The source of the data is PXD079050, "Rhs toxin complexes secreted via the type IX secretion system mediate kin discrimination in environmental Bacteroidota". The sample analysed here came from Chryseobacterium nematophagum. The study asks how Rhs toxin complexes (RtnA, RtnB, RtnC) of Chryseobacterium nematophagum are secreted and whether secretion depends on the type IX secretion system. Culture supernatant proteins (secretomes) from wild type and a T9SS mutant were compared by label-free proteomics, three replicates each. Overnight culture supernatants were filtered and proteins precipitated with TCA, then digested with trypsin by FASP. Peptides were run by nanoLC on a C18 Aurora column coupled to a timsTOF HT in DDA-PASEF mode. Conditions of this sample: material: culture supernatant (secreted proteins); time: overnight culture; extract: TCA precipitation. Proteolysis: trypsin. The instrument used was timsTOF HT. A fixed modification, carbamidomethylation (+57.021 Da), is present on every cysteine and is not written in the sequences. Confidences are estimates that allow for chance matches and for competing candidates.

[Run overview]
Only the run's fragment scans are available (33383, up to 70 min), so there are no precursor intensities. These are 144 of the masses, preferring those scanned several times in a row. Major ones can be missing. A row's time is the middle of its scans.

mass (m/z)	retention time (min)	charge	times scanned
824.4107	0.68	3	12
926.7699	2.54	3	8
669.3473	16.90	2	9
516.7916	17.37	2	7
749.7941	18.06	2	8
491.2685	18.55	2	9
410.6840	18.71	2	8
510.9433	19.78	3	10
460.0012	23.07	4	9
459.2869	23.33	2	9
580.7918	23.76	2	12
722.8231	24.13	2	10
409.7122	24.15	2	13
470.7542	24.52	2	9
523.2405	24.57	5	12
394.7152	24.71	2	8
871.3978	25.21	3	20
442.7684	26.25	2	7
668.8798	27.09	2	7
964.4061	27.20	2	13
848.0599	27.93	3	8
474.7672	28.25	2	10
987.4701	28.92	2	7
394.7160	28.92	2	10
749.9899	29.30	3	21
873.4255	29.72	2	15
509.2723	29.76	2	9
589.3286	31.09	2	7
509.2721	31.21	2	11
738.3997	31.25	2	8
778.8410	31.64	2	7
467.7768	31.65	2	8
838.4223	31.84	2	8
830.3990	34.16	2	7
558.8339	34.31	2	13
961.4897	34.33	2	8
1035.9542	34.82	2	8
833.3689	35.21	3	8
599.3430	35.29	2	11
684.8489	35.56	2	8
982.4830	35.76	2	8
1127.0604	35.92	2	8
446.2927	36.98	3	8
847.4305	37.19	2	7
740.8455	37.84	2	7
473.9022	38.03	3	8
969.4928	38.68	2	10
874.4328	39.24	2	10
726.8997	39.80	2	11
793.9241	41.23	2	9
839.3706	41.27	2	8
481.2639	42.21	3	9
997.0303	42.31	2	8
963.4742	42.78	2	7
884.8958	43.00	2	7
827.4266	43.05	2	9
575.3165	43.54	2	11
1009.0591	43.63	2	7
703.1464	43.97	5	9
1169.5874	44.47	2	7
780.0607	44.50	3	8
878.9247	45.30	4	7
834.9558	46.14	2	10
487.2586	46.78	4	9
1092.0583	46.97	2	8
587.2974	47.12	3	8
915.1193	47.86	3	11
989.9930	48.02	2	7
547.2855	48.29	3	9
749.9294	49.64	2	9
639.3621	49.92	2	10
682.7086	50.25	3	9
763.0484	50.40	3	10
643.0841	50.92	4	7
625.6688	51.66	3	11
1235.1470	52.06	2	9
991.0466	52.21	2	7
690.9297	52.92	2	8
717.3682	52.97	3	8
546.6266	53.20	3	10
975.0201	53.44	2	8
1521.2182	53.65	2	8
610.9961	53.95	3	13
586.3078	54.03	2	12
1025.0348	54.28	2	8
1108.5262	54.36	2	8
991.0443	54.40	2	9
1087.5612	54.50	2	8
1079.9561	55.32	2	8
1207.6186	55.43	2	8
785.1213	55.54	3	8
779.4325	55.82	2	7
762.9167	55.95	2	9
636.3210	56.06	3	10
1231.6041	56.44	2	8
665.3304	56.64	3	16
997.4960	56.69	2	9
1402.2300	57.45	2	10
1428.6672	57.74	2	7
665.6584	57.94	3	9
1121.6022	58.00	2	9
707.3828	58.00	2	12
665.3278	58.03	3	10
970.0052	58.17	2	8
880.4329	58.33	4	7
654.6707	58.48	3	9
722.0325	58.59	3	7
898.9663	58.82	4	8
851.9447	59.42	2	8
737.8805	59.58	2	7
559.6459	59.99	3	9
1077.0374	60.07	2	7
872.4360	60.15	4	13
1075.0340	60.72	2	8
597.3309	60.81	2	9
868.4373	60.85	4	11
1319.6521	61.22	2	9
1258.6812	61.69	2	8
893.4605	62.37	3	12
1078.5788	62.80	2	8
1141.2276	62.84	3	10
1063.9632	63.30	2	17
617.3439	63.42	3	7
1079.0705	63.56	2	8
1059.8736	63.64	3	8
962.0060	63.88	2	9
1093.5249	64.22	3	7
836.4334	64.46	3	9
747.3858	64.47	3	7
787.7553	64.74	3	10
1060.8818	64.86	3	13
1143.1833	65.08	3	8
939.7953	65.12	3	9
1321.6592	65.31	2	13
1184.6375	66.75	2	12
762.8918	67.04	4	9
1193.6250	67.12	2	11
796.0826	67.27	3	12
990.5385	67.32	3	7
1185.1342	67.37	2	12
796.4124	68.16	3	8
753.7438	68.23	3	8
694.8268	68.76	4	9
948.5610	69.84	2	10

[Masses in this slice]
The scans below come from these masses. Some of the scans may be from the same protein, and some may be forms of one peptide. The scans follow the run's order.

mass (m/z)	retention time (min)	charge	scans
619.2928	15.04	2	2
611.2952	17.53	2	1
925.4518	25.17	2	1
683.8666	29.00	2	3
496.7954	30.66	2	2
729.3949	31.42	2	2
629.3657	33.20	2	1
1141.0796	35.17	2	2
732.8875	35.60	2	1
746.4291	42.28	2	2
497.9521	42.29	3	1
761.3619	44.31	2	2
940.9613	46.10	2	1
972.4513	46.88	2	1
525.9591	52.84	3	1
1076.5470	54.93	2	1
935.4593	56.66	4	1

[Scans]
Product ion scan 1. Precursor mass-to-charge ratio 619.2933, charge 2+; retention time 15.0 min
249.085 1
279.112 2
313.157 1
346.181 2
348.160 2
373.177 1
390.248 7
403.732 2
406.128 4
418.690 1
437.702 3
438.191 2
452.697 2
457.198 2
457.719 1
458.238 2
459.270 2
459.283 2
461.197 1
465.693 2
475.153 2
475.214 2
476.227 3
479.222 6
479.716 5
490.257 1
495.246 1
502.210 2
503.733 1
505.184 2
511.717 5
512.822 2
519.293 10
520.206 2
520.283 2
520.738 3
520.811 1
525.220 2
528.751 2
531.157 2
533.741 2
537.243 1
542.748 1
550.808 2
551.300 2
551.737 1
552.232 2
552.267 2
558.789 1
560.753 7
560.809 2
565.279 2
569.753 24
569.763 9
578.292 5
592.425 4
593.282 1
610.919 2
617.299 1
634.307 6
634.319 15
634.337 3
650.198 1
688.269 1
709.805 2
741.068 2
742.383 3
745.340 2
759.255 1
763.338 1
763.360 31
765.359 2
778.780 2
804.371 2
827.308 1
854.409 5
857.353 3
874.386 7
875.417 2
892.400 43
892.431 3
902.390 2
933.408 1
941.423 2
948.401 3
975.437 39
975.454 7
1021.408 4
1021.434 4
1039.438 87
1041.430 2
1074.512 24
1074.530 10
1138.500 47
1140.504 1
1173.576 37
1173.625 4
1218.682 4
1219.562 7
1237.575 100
Top hit: VVM[+15.9949]EEDEKSR, probability 0.99
From: glycine dehydrogenase (aminomethyl-transferring) (gcvP, A0A3M7TGG4)
Annotation:
346.18,b3
373.18,y6-18^2
390.25,y3
406.13,int M[+15.9949]EE
437.70,y7-18^2
438.19,y7-17^2
475.21,b4
479.72,b8-18^2
511.72,y8-17^2
519.29,y4
560.75,y9-18^2
569.75,y9^2
617.30,y5-17
634.32,y5
745.34,y6-18
763.36,y6
874.39,y7-18
892.40,y7
975.44,y8-64
1021.43,y8-18
1039.44,y8
1074.51,y9-64
1138.50,y9
1237.58,precursor

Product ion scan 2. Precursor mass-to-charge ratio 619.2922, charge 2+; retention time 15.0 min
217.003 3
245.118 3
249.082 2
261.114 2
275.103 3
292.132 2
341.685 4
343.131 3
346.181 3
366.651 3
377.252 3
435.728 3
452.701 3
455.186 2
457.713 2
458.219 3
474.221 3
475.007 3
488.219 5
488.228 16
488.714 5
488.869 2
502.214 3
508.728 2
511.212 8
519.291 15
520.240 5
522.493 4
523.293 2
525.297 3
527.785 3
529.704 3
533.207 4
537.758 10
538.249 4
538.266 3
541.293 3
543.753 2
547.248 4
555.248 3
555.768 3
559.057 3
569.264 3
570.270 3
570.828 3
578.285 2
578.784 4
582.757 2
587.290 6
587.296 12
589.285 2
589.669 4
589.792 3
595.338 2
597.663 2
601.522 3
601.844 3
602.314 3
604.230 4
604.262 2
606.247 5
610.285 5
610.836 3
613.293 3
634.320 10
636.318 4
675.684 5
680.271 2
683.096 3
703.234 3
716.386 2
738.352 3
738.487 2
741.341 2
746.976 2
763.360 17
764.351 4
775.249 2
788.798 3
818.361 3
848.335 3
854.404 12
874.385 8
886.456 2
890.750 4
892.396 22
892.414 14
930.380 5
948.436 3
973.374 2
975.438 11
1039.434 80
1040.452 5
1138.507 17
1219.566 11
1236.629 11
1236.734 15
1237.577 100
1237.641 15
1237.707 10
Same precursor as scan 1 and at about the same time. Shared peaks include that scan's b3, y4, y5, y6, y7, y8 and y9.
Top hit: VVM[+15.9949]EEDEKSR, probability 0.99
From: glycine dehydrogenase (aminomethyl-transferring) (gcvP, A0A3M7TGG4)
Annotation:
346.18,b3
488.71,b8^2
502.21,int EDEK
511.21,y8-18^2
519.29,y4
587.29,precursor-64^2
604.26,b5
610.29,precursor-18^2
634.32,y5
763.36,y6
848.34,b7
874.39,y7-18
892.40,y7
975.44,y8-64
1039.43,y8
1138.51,y9
1237.58,precursor

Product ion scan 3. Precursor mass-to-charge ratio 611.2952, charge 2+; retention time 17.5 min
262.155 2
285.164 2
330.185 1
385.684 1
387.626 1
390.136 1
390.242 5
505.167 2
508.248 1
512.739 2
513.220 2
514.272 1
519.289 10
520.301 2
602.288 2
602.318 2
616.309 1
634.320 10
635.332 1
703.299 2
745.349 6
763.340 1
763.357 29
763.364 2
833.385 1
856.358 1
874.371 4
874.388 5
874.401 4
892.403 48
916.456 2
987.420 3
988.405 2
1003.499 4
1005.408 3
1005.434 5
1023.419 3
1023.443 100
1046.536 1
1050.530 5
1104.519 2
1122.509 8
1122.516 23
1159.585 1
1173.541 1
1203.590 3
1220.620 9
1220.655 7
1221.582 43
Against scan 2, this peptide measures about 15.99 Da lighter. Shared peaks include that scan's y4, y5, y6 and y7. Shifted by that mass: that scan's b3 to 330.19, y8 to 1023.44, y9 to 1122.51.
Top hit: VVMEEDEKSR, probability 0.99
From: glycine dehydrogenase (aminomethyl-transferring) (gcvP, A0A3M7TGG4)
Annotation:
262.16,y2
330.19,b3
390.14,int MEE
390.24,y3
519.29,y4
602.29,precursor-18^2
616.31,y5-18
634.32,y5
703.30,b6
745.35,y6-18
763.36,y6
874.39,y7-18
892.40,y7
1005.43,y8-18
1023.44,y8
1122.51,y9
1221.58,precursor

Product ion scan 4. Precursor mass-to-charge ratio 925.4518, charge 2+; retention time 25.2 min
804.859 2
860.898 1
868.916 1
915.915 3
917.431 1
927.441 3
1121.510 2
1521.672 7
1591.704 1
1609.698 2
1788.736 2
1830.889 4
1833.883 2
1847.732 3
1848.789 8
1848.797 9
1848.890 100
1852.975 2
Top hit: LKSPATMGADCAVGTSQR, probability 0.60
From: glycine dehydrogenase (aminomethyl-transferring) (gcvP, A0A3M7TGG4), if the peptide is right
Annotation:
804.86,y16^2
868.92,y17^2
1121.51,y11
1521.67,y15
1591.70,y16-17

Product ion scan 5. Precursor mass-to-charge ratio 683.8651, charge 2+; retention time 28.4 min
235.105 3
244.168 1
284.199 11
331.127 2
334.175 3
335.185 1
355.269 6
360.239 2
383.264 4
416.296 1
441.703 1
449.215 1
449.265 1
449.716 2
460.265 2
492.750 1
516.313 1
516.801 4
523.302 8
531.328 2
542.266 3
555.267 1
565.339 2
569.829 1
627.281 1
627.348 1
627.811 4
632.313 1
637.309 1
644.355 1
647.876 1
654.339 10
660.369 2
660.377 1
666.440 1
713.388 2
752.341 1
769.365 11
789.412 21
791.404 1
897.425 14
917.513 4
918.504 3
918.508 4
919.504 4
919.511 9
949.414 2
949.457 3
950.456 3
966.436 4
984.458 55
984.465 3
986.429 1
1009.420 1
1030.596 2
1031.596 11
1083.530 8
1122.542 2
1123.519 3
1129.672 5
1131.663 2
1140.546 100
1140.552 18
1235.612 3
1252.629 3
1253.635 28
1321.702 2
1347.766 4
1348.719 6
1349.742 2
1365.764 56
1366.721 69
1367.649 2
Top hit: IIGVSQDMYGKR, probability 0.99
From: glycine dehydrogenase (aminomethyl-transferring) (gcvP, A0A3M7TGG4)
Annotation:
284.20,b3
331.13,int SQD
355.27,a4
360.24,y3
383.26,b4
449.22,y7^2
523.30,y4
542.27,y9^2
637.31,y5-17
654.34,y5
713.39,b7
752.34,y6-17
769.37,y6
897.43,y7
966.44,y8-18
984.46,y8
1083.53,y9
1122.54,y10-18
1123.52,y10-17
1140.55,y10
1235.61,y11-18
1253.64,y11
1366.72,precursor

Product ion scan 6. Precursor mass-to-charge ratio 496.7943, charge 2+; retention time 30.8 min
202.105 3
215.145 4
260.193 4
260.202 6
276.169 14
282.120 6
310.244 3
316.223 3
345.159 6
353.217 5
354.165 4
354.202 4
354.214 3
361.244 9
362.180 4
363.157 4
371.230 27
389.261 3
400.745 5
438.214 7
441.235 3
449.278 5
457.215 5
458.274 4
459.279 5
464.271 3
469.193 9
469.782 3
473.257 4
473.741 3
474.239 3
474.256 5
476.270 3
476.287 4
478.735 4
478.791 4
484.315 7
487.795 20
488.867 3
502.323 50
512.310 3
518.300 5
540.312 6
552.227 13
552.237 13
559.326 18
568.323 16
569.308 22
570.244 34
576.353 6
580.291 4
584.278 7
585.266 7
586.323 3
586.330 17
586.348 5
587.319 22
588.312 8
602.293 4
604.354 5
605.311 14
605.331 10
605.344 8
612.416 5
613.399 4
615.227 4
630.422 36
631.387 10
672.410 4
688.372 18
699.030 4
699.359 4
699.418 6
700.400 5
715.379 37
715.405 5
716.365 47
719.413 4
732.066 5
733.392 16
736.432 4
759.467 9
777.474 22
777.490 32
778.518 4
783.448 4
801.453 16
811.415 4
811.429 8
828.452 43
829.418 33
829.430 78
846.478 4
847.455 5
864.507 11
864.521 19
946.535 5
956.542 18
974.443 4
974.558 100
Top hit: QSFKLELK, probability 0.99
From: glycine dehydrogenase (aminomethyl-transferring) (gcvP, A0A3M7TGG4)
Annotation:
345.16,b3-18
371.23,y3-18
473.26,b4-18
474.24,b4-17
476.29,int SFKL
484.32,y4-18
487.80,precursor-18^2
502.32,y4
518.30,int FKLE
576.35,a5
586.33,b5-18
587.32,b5-17
604.35,b5
612.42,y5-18
613.40,y5-17
630.42,y5
715.38,b6-18
716.37,b6-17
733.39,b6
777.49,y6
846.48,b7
864.52,y7

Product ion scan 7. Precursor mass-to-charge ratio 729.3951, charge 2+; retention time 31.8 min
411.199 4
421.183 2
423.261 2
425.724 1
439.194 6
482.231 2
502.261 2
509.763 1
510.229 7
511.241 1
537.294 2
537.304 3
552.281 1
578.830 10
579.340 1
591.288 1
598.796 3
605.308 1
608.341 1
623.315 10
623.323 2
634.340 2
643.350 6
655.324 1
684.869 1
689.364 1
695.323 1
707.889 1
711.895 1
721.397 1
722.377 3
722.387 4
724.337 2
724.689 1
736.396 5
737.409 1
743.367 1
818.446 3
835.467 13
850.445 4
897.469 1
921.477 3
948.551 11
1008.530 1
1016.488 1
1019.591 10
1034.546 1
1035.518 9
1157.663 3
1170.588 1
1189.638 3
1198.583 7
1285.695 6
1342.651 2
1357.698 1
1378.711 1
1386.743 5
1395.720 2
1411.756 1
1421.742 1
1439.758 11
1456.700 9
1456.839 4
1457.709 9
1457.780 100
Top hit: ATEHAILNANYLK, probability 0.99
From: glycine dehydrogenase (aminomethyl-transferring) (gcvP, A0A3M7TGG4)
Annotation:
411.20,a4
421.18,b4-18
423.26,y3
425.72,b8^2
439.19,b4
510.23,b5
537.30,y4
578.83,y10^2
591.29,b11-17^2
605.31,b6-18
608.34,y5
623.32,b6
634.34,y11-18^2
643.35,y11^2
684.87,y12-18^2
722.39,y6
736.40,b7
818.45,y7-17
835.47,y7
850.45,b8
921.48,b9
948.55,y8
1019.59,y9
1035.52,b10
1170.59,a11
1198.58,b11
1285.70,y11
1386.74,y12
1457.78,precursor

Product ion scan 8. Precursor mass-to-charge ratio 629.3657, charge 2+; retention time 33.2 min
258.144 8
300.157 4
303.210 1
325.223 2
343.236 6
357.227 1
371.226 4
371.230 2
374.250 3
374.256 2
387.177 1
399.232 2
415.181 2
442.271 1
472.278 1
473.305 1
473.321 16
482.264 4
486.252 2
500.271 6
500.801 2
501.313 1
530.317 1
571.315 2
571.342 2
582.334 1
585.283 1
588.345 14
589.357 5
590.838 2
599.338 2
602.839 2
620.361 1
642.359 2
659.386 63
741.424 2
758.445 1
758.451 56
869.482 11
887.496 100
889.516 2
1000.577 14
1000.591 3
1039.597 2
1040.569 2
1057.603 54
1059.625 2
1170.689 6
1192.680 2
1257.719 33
Top hit: SLGIEVADVAKR, probability 0.99
From: glycine dehydrogenase (aminomethyl-transferring) (gcvP, A0A3M7TGG4)
Annotation:
258.14,b3
300.16,int GIE
303.21,y2
343.24,a4
357.23,y3-17
371.23,b4
374.25,y3
415.18,int EVAD
472.28,a5
473.32,y4
482.26,b5-18
500.27,b5
500.80,y9^2
571.32,y5-17
571.34,a6
588.35,y5
599.34,b6
620.36,precursor-18^2
642.36,y6-17
659.39,y6
741.42,y7-17
758.45,y7
869.48,y8-18
887.50,y8
1000.58,y9
1039.60,y10-18
1040.57,y10-17
1057.60,y10
1170.69,y11
1257.72,precursor

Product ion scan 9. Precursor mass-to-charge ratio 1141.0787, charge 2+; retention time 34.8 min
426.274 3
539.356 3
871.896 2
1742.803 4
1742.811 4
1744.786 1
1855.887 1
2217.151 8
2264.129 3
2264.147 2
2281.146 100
Top hit: NVVLIPQSAHGTNPASAAM[+15.9949]AGMK, probability 0.30; or NVVLIPQSAHGTNPASAAMAGM[+15.9949]K, probability 0.30
The fragments leave the site open.
From: glycine dehydrogenase (aminomethyl-transferring) (gcvP, A0A3M7TGG4), if the peptide is right
Annotation (first sequence):
426.27,b4
539.36,b5
871.90,y18^2
1742.80,y18
1855.89,y19
2281.15,precursor

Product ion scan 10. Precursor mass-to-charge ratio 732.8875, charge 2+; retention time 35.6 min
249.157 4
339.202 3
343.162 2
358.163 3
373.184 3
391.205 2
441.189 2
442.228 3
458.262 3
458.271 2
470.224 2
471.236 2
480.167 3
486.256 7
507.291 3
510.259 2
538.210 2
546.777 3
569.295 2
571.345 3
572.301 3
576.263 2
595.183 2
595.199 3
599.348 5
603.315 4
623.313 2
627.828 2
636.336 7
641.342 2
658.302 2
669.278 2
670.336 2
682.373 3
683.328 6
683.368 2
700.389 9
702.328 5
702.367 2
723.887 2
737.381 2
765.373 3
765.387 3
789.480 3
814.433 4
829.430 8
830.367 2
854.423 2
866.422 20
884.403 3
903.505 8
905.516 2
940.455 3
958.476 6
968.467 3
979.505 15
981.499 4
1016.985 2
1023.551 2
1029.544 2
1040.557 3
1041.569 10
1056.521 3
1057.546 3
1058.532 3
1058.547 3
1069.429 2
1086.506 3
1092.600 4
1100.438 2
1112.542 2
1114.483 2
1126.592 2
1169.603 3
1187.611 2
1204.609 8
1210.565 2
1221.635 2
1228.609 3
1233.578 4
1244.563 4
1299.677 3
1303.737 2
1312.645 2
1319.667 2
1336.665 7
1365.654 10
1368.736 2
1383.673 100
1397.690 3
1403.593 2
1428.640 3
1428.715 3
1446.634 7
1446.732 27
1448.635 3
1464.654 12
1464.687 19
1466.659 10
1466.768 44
Top hit: KDEILTEEVFNK, probability 0.99
From: glycine dehydrogenase (aminomethyl-transferring) (gcvP, A0A3M7TGG4)
Annotation:
358.16,int DEI
391.21,y3-17
458.26,a4
486.26,b4
507.29,y4
571.35,a5
599.35,b5
636.34,y5
682.37,b6-18
683.37,b6-17
700.39,b6
723.89,precursor-18^2
765.37,y6
829.43,b7
866.42,y7
940.46,b8-18
958.48,b8
979.51,y8
1029.54,a9
1057.55,b9
1058.55,b9 M+1
1092.60,y9
1204.61,b10
1221.64,y10
1336.67,y11

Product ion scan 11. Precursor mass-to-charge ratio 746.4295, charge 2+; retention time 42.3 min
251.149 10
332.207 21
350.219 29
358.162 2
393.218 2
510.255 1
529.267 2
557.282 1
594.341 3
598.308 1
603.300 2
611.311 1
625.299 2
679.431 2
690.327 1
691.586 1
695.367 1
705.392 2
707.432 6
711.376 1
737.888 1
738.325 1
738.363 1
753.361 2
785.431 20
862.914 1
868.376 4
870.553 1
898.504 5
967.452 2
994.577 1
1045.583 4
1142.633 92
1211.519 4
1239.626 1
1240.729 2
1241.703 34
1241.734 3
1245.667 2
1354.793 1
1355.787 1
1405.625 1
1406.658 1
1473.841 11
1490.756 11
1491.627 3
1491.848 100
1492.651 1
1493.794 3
Top hit: HLVPFLPTNANIR, probability 0.99
From: glycine dehydrogenase (aminomethyl-transferring) (gcvP, A0A3M7TGG4)
Annotation:
251.15,b2
332.21,b3-18
350.22,b3
393.22,y7^2
594.34,b5
679.43,a6
707.43,b6
785.43,y7
898.50,y8
1045.58,y9
1142.63,y10
1241.70,y11
1354.79,y12
1355.79,y12 M+1
1491.85,precursor

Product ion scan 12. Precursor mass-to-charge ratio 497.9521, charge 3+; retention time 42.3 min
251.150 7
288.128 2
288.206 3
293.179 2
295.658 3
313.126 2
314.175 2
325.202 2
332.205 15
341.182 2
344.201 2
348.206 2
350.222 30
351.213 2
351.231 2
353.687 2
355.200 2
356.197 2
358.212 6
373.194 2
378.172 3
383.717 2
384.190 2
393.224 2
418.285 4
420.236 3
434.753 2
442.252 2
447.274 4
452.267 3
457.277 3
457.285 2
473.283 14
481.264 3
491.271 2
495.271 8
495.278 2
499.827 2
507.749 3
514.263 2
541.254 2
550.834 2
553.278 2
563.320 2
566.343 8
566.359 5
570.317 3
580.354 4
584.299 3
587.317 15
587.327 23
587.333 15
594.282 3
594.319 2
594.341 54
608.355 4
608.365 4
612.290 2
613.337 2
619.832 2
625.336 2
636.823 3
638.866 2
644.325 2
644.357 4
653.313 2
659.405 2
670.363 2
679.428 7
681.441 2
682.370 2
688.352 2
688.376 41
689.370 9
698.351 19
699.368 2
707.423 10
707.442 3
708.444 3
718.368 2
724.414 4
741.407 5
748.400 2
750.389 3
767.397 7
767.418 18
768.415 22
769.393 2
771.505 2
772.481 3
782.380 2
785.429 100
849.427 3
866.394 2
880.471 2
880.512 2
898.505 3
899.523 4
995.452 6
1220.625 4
The same neutral mass as scan 11, at another charge and at about the same time. The peaks in common include scan 11's b2, b3, b5, b6, y7, y7^2 and y8.
Top hit: HLVPFLPTNANIR, probability 0.99
From: glycine dehydrogenase (aminomethyl-transferring) (gcvP, A0A3M7TGG4)
Annotation:
251.15,b2
288.21,y2
332.21,b3-18
350.22,b3
358.21,int PFL
384.19,int PTNA
393.22,y7^2
447.27,b4
452.27,y12^3
457.29,int LVPF
473.28,y4
566.34,a5
587.33,y5
594.32,b11-17^2
594.34,b5
670.36,y6-18
679.43,a6
688.38,y6
707.42,b6
767.42,y7-18
768.42,y7-17
785.43,y7
880.51,y8-18
898.51,y8

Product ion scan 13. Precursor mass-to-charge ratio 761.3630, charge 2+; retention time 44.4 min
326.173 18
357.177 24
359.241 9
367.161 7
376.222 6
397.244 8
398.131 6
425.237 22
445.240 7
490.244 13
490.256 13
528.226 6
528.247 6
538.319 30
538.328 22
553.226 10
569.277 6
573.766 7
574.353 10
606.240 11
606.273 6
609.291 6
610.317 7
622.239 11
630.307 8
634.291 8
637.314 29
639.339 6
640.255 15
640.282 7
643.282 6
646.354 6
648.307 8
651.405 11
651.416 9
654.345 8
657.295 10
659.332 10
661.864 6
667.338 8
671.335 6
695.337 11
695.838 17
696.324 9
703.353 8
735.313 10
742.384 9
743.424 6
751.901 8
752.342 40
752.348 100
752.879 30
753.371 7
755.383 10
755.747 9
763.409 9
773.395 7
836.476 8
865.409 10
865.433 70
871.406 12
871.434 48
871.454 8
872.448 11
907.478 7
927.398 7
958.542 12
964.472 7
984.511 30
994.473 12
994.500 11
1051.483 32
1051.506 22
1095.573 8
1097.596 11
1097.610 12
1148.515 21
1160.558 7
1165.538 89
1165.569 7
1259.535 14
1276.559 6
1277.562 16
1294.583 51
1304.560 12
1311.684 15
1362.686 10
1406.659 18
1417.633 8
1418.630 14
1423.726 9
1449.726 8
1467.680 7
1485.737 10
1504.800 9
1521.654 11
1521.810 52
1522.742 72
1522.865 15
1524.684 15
Top hit: NLENGEIDFDDLK, probability 0.99
From: glycine dehydrogenase (aminomethyl-transferring) (gcvP, A0A3M7TGG4)
Annotation:
357.18,b3
490.26,y4
528.25,b5
637.31,y5
640.26,b6-17
657.30,b6
695.34,y12-18^2
695.84,y12-18^2 M+1
735.31,y6-17
752.35,y6
865.43,y7
994.47,y8
1051.48,y9
1148.52,y10-17
1165.54,y10
1276.56,y11-18
1277.56,y11-17
1294.58,y11

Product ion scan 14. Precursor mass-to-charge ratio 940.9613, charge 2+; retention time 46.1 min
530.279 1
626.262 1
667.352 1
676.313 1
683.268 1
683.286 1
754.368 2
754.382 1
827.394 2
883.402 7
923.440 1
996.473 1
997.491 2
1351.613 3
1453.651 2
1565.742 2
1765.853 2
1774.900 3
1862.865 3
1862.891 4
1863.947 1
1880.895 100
Top hit: DLSLTHSMISLGSCTMK, probability 0.99
From: glycine dehydrogenase (aminomethyl-transferring) (gcvP, A0A3M7TGG4)
Annotation:
530.28,b5
626.26,y5
667.35,b6
676.31,y12^2
683.29,y6
754.37,b7
883.40,y8
996.47,y9
1351.61,y12
1565.74,y14
1765.85,y16
1880.90,precursor

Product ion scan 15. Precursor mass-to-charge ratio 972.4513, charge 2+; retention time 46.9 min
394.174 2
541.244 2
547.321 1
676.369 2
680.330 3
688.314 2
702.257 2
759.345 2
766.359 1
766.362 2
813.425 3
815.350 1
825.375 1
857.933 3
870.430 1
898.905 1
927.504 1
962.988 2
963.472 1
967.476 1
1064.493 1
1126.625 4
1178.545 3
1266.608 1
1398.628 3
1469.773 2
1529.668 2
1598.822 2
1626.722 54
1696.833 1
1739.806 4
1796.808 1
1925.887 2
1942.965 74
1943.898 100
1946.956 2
Top hit: FGIPMGYGGPHAAFFSCK, probability 0.99
From: glycine dehydrogenase (aminomethyl-transferring) (gcvP, A0A3M7TGG4)
Annotation:
394.17,y3
541.24,y4
688.31,y5
759.35,y6
766.36,b7
898.91,y17^2
1064.49,y9
1178.55,y11
1398.63,y13
1529.67,y14
1626.72,y15
1739.81,y16
1796.81,y17
1943.90,precursor

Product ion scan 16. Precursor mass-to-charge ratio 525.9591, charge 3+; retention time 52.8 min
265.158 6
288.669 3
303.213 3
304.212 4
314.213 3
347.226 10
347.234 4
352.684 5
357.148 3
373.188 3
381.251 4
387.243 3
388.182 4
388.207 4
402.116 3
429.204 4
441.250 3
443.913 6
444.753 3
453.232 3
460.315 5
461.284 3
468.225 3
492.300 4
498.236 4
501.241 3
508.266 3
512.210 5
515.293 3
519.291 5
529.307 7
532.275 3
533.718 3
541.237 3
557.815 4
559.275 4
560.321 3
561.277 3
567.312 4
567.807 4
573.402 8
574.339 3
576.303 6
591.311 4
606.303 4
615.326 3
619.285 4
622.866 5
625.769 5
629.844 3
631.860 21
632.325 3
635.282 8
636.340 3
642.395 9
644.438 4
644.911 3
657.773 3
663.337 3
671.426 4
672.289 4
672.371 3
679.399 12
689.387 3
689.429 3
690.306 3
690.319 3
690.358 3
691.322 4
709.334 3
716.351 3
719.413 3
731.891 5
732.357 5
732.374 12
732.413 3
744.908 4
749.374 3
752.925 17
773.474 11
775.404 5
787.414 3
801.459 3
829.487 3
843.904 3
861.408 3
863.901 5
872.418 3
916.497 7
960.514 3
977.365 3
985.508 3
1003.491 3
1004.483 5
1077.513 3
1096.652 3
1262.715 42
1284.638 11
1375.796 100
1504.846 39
Top hit: AEIDRFAEALISIK, probability 0.90
From: glycine dehydrogenase (aminomethyl-transferring) (gcvP, A0A3M7TGG4)
Annotation:
314.21,y6-17^2
347.23,y3
387.24,y7^2
429.20,b4
460.32,y4
573.40,y5
574.34,y10^2
615.33,b11^2
631.86,y11^2
644.44,y6
679.40,y12-18^2
732.37,b6
752.93,y13^2
773.47,y7
1003.49,b9
1262.72,y11
1375.80,y12
1504.85,y13

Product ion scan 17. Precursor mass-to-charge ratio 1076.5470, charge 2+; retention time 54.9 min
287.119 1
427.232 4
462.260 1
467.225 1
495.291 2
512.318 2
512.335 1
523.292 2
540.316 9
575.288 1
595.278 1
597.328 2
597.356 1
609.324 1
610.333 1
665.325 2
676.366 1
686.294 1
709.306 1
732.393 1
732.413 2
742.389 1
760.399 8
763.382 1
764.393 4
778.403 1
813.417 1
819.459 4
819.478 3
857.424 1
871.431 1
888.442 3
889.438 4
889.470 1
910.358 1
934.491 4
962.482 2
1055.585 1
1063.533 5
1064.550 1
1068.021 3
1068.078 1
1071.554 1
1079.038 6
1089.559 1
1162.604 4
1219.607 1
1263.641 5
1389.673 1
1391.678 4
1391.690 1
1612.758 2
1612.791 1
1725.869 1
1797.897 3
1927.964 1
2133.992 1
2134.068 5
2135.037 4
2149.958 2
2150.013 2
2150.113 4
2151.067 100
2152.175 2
Top hit: GGLQALGYETVEDPIFDTVK, probability 0.99
From: glycine dehydrogenase (aminomethyl-transferring) (gcvP, A0A3M7TGG4)
Annotation:
427.23,b5
462.26,y4
512.32,a6
523.29,b6-17
540.32,b6
597.33,b7
609.32,y5
742.39,b8-18
760.40,b8
819.46,y7
871.43,b9-18
889.44,b9
934.49,y8
1063.53,y9
1068.02,precursor-17^2
1071.55,b11-18
1089.56,b11
1162.60,y10
1263.64,y11
1612.76,y14
1725.87,y15

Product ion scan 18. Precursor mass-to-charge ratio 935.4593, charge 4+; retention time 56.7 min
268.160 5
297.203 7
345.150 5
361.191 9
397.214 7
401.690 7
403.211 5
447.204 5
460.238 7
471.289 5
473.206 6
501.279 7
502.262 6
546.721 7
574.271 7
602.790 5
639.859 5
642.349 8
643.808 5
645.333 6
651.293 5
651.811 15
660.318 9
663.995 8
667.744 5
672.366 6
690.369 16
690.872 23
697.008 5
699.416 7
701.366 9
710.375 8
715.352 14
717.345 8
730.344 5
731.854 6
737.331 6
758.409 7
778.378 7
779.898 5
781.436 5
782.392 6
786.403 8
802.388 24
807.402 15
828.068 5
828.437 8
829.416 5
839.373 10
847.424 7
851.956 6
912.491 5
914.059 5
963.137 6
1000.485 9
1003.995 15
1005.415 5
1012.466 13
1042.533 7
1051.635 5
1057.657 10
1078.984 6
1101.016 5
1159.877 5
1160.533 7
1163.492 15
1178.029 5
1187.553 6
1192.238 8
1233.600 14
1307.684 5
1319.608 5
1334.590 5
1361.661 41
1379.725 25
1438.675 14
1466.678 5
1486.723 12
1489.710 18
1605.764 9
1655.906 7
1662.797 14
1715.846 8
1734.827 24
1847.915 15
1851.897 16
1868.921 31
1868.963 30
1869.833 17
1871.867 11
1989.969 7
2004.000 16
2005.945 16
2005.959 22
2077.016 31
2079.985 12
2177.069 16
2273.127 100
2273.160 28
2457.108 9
Top hit: LMDYGFHAPTVSFPVAGTLMIEPTESESKAEIDR, probability 0.60
From: glycine dehydrogenase (aminomethyl-transferring) (gcvP, A0A3M7TGG4), if the peptide is right
Annotation:
651.29,b12-18^2
660.32,b12^2
737.33,y13-17^2
802.39,y14^2
807.40,y22^3
1319.61,b12
1361.66,y12
1438.68,a13
1466.68,b13
1662.80,b15
1715.85,b16-18
1734.83,y15
1847.92,y16
2005.96,y18
2077.02,y19
2273.13,y21

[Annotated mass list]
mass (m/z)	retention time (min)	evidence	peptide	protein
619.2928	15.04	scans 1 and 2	VVM[+15.9949]EEDEKSR	gcvP
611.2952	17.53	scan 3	VVMEEDEKSR	gcvP
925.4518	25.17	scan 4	LKSPATMGADCAVGTSQR (uncertain)	gcvP, if the peptide is right
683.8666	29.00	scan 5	IIGVSQDMYGKR	gcvP
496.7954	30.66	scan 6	QSFKLELK	gcvP
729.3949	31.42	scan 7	ATEHAILNANYLK	gcvP
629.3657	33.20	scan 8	SLGIEVADVAKR	gcvP
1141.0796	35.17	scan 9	NVVLIPQSAHGTNPASAAM[+15.9949]AGMK (only a guess)	gcvP, if the peptide is right
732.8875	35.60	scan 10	KDEILTEEVFNK	gcvP
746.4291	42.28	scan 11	HLVPFLPTNANIR	gcvP
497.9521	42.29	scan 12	HLVPFLPTNANIR	gcvP
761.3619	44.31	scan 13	NLENGEIDFDDLK	gcvP
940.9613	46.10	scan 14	DLSLTHSMISLGSCTMK	gcvP
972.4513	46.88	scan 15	FGIPMGYGGPHAAFFSCK	gcvP
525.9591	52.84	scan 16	AEIDRFAEALISIK	gcvP
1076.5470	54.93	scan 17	GGLQALGYETVEDPIFDTVK	gcvP
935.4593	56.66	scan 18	LMDYGFHAPTVSFPVAGTLMIEPTESESKAEIDR (uncertain)	gcvP, if the peptide is right

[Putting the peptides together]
- Scans 1, 2, 3, 5, 6, 7, 8, 10, 11, 12, 13, 14, 15, 16 and 17: 12 peptides of glycine dehydrogenase (aminomethyl-transferring) (gcvP, A0A3M7TGG4). These scans cover residues 269-286, 297-308, 369-398, 445-452, 464-475, 493-509, 618-630, 723-735, 774-786, 817-828 and 858-871 of its 952 residues. Scans 4, 9 and 18 may belong here too.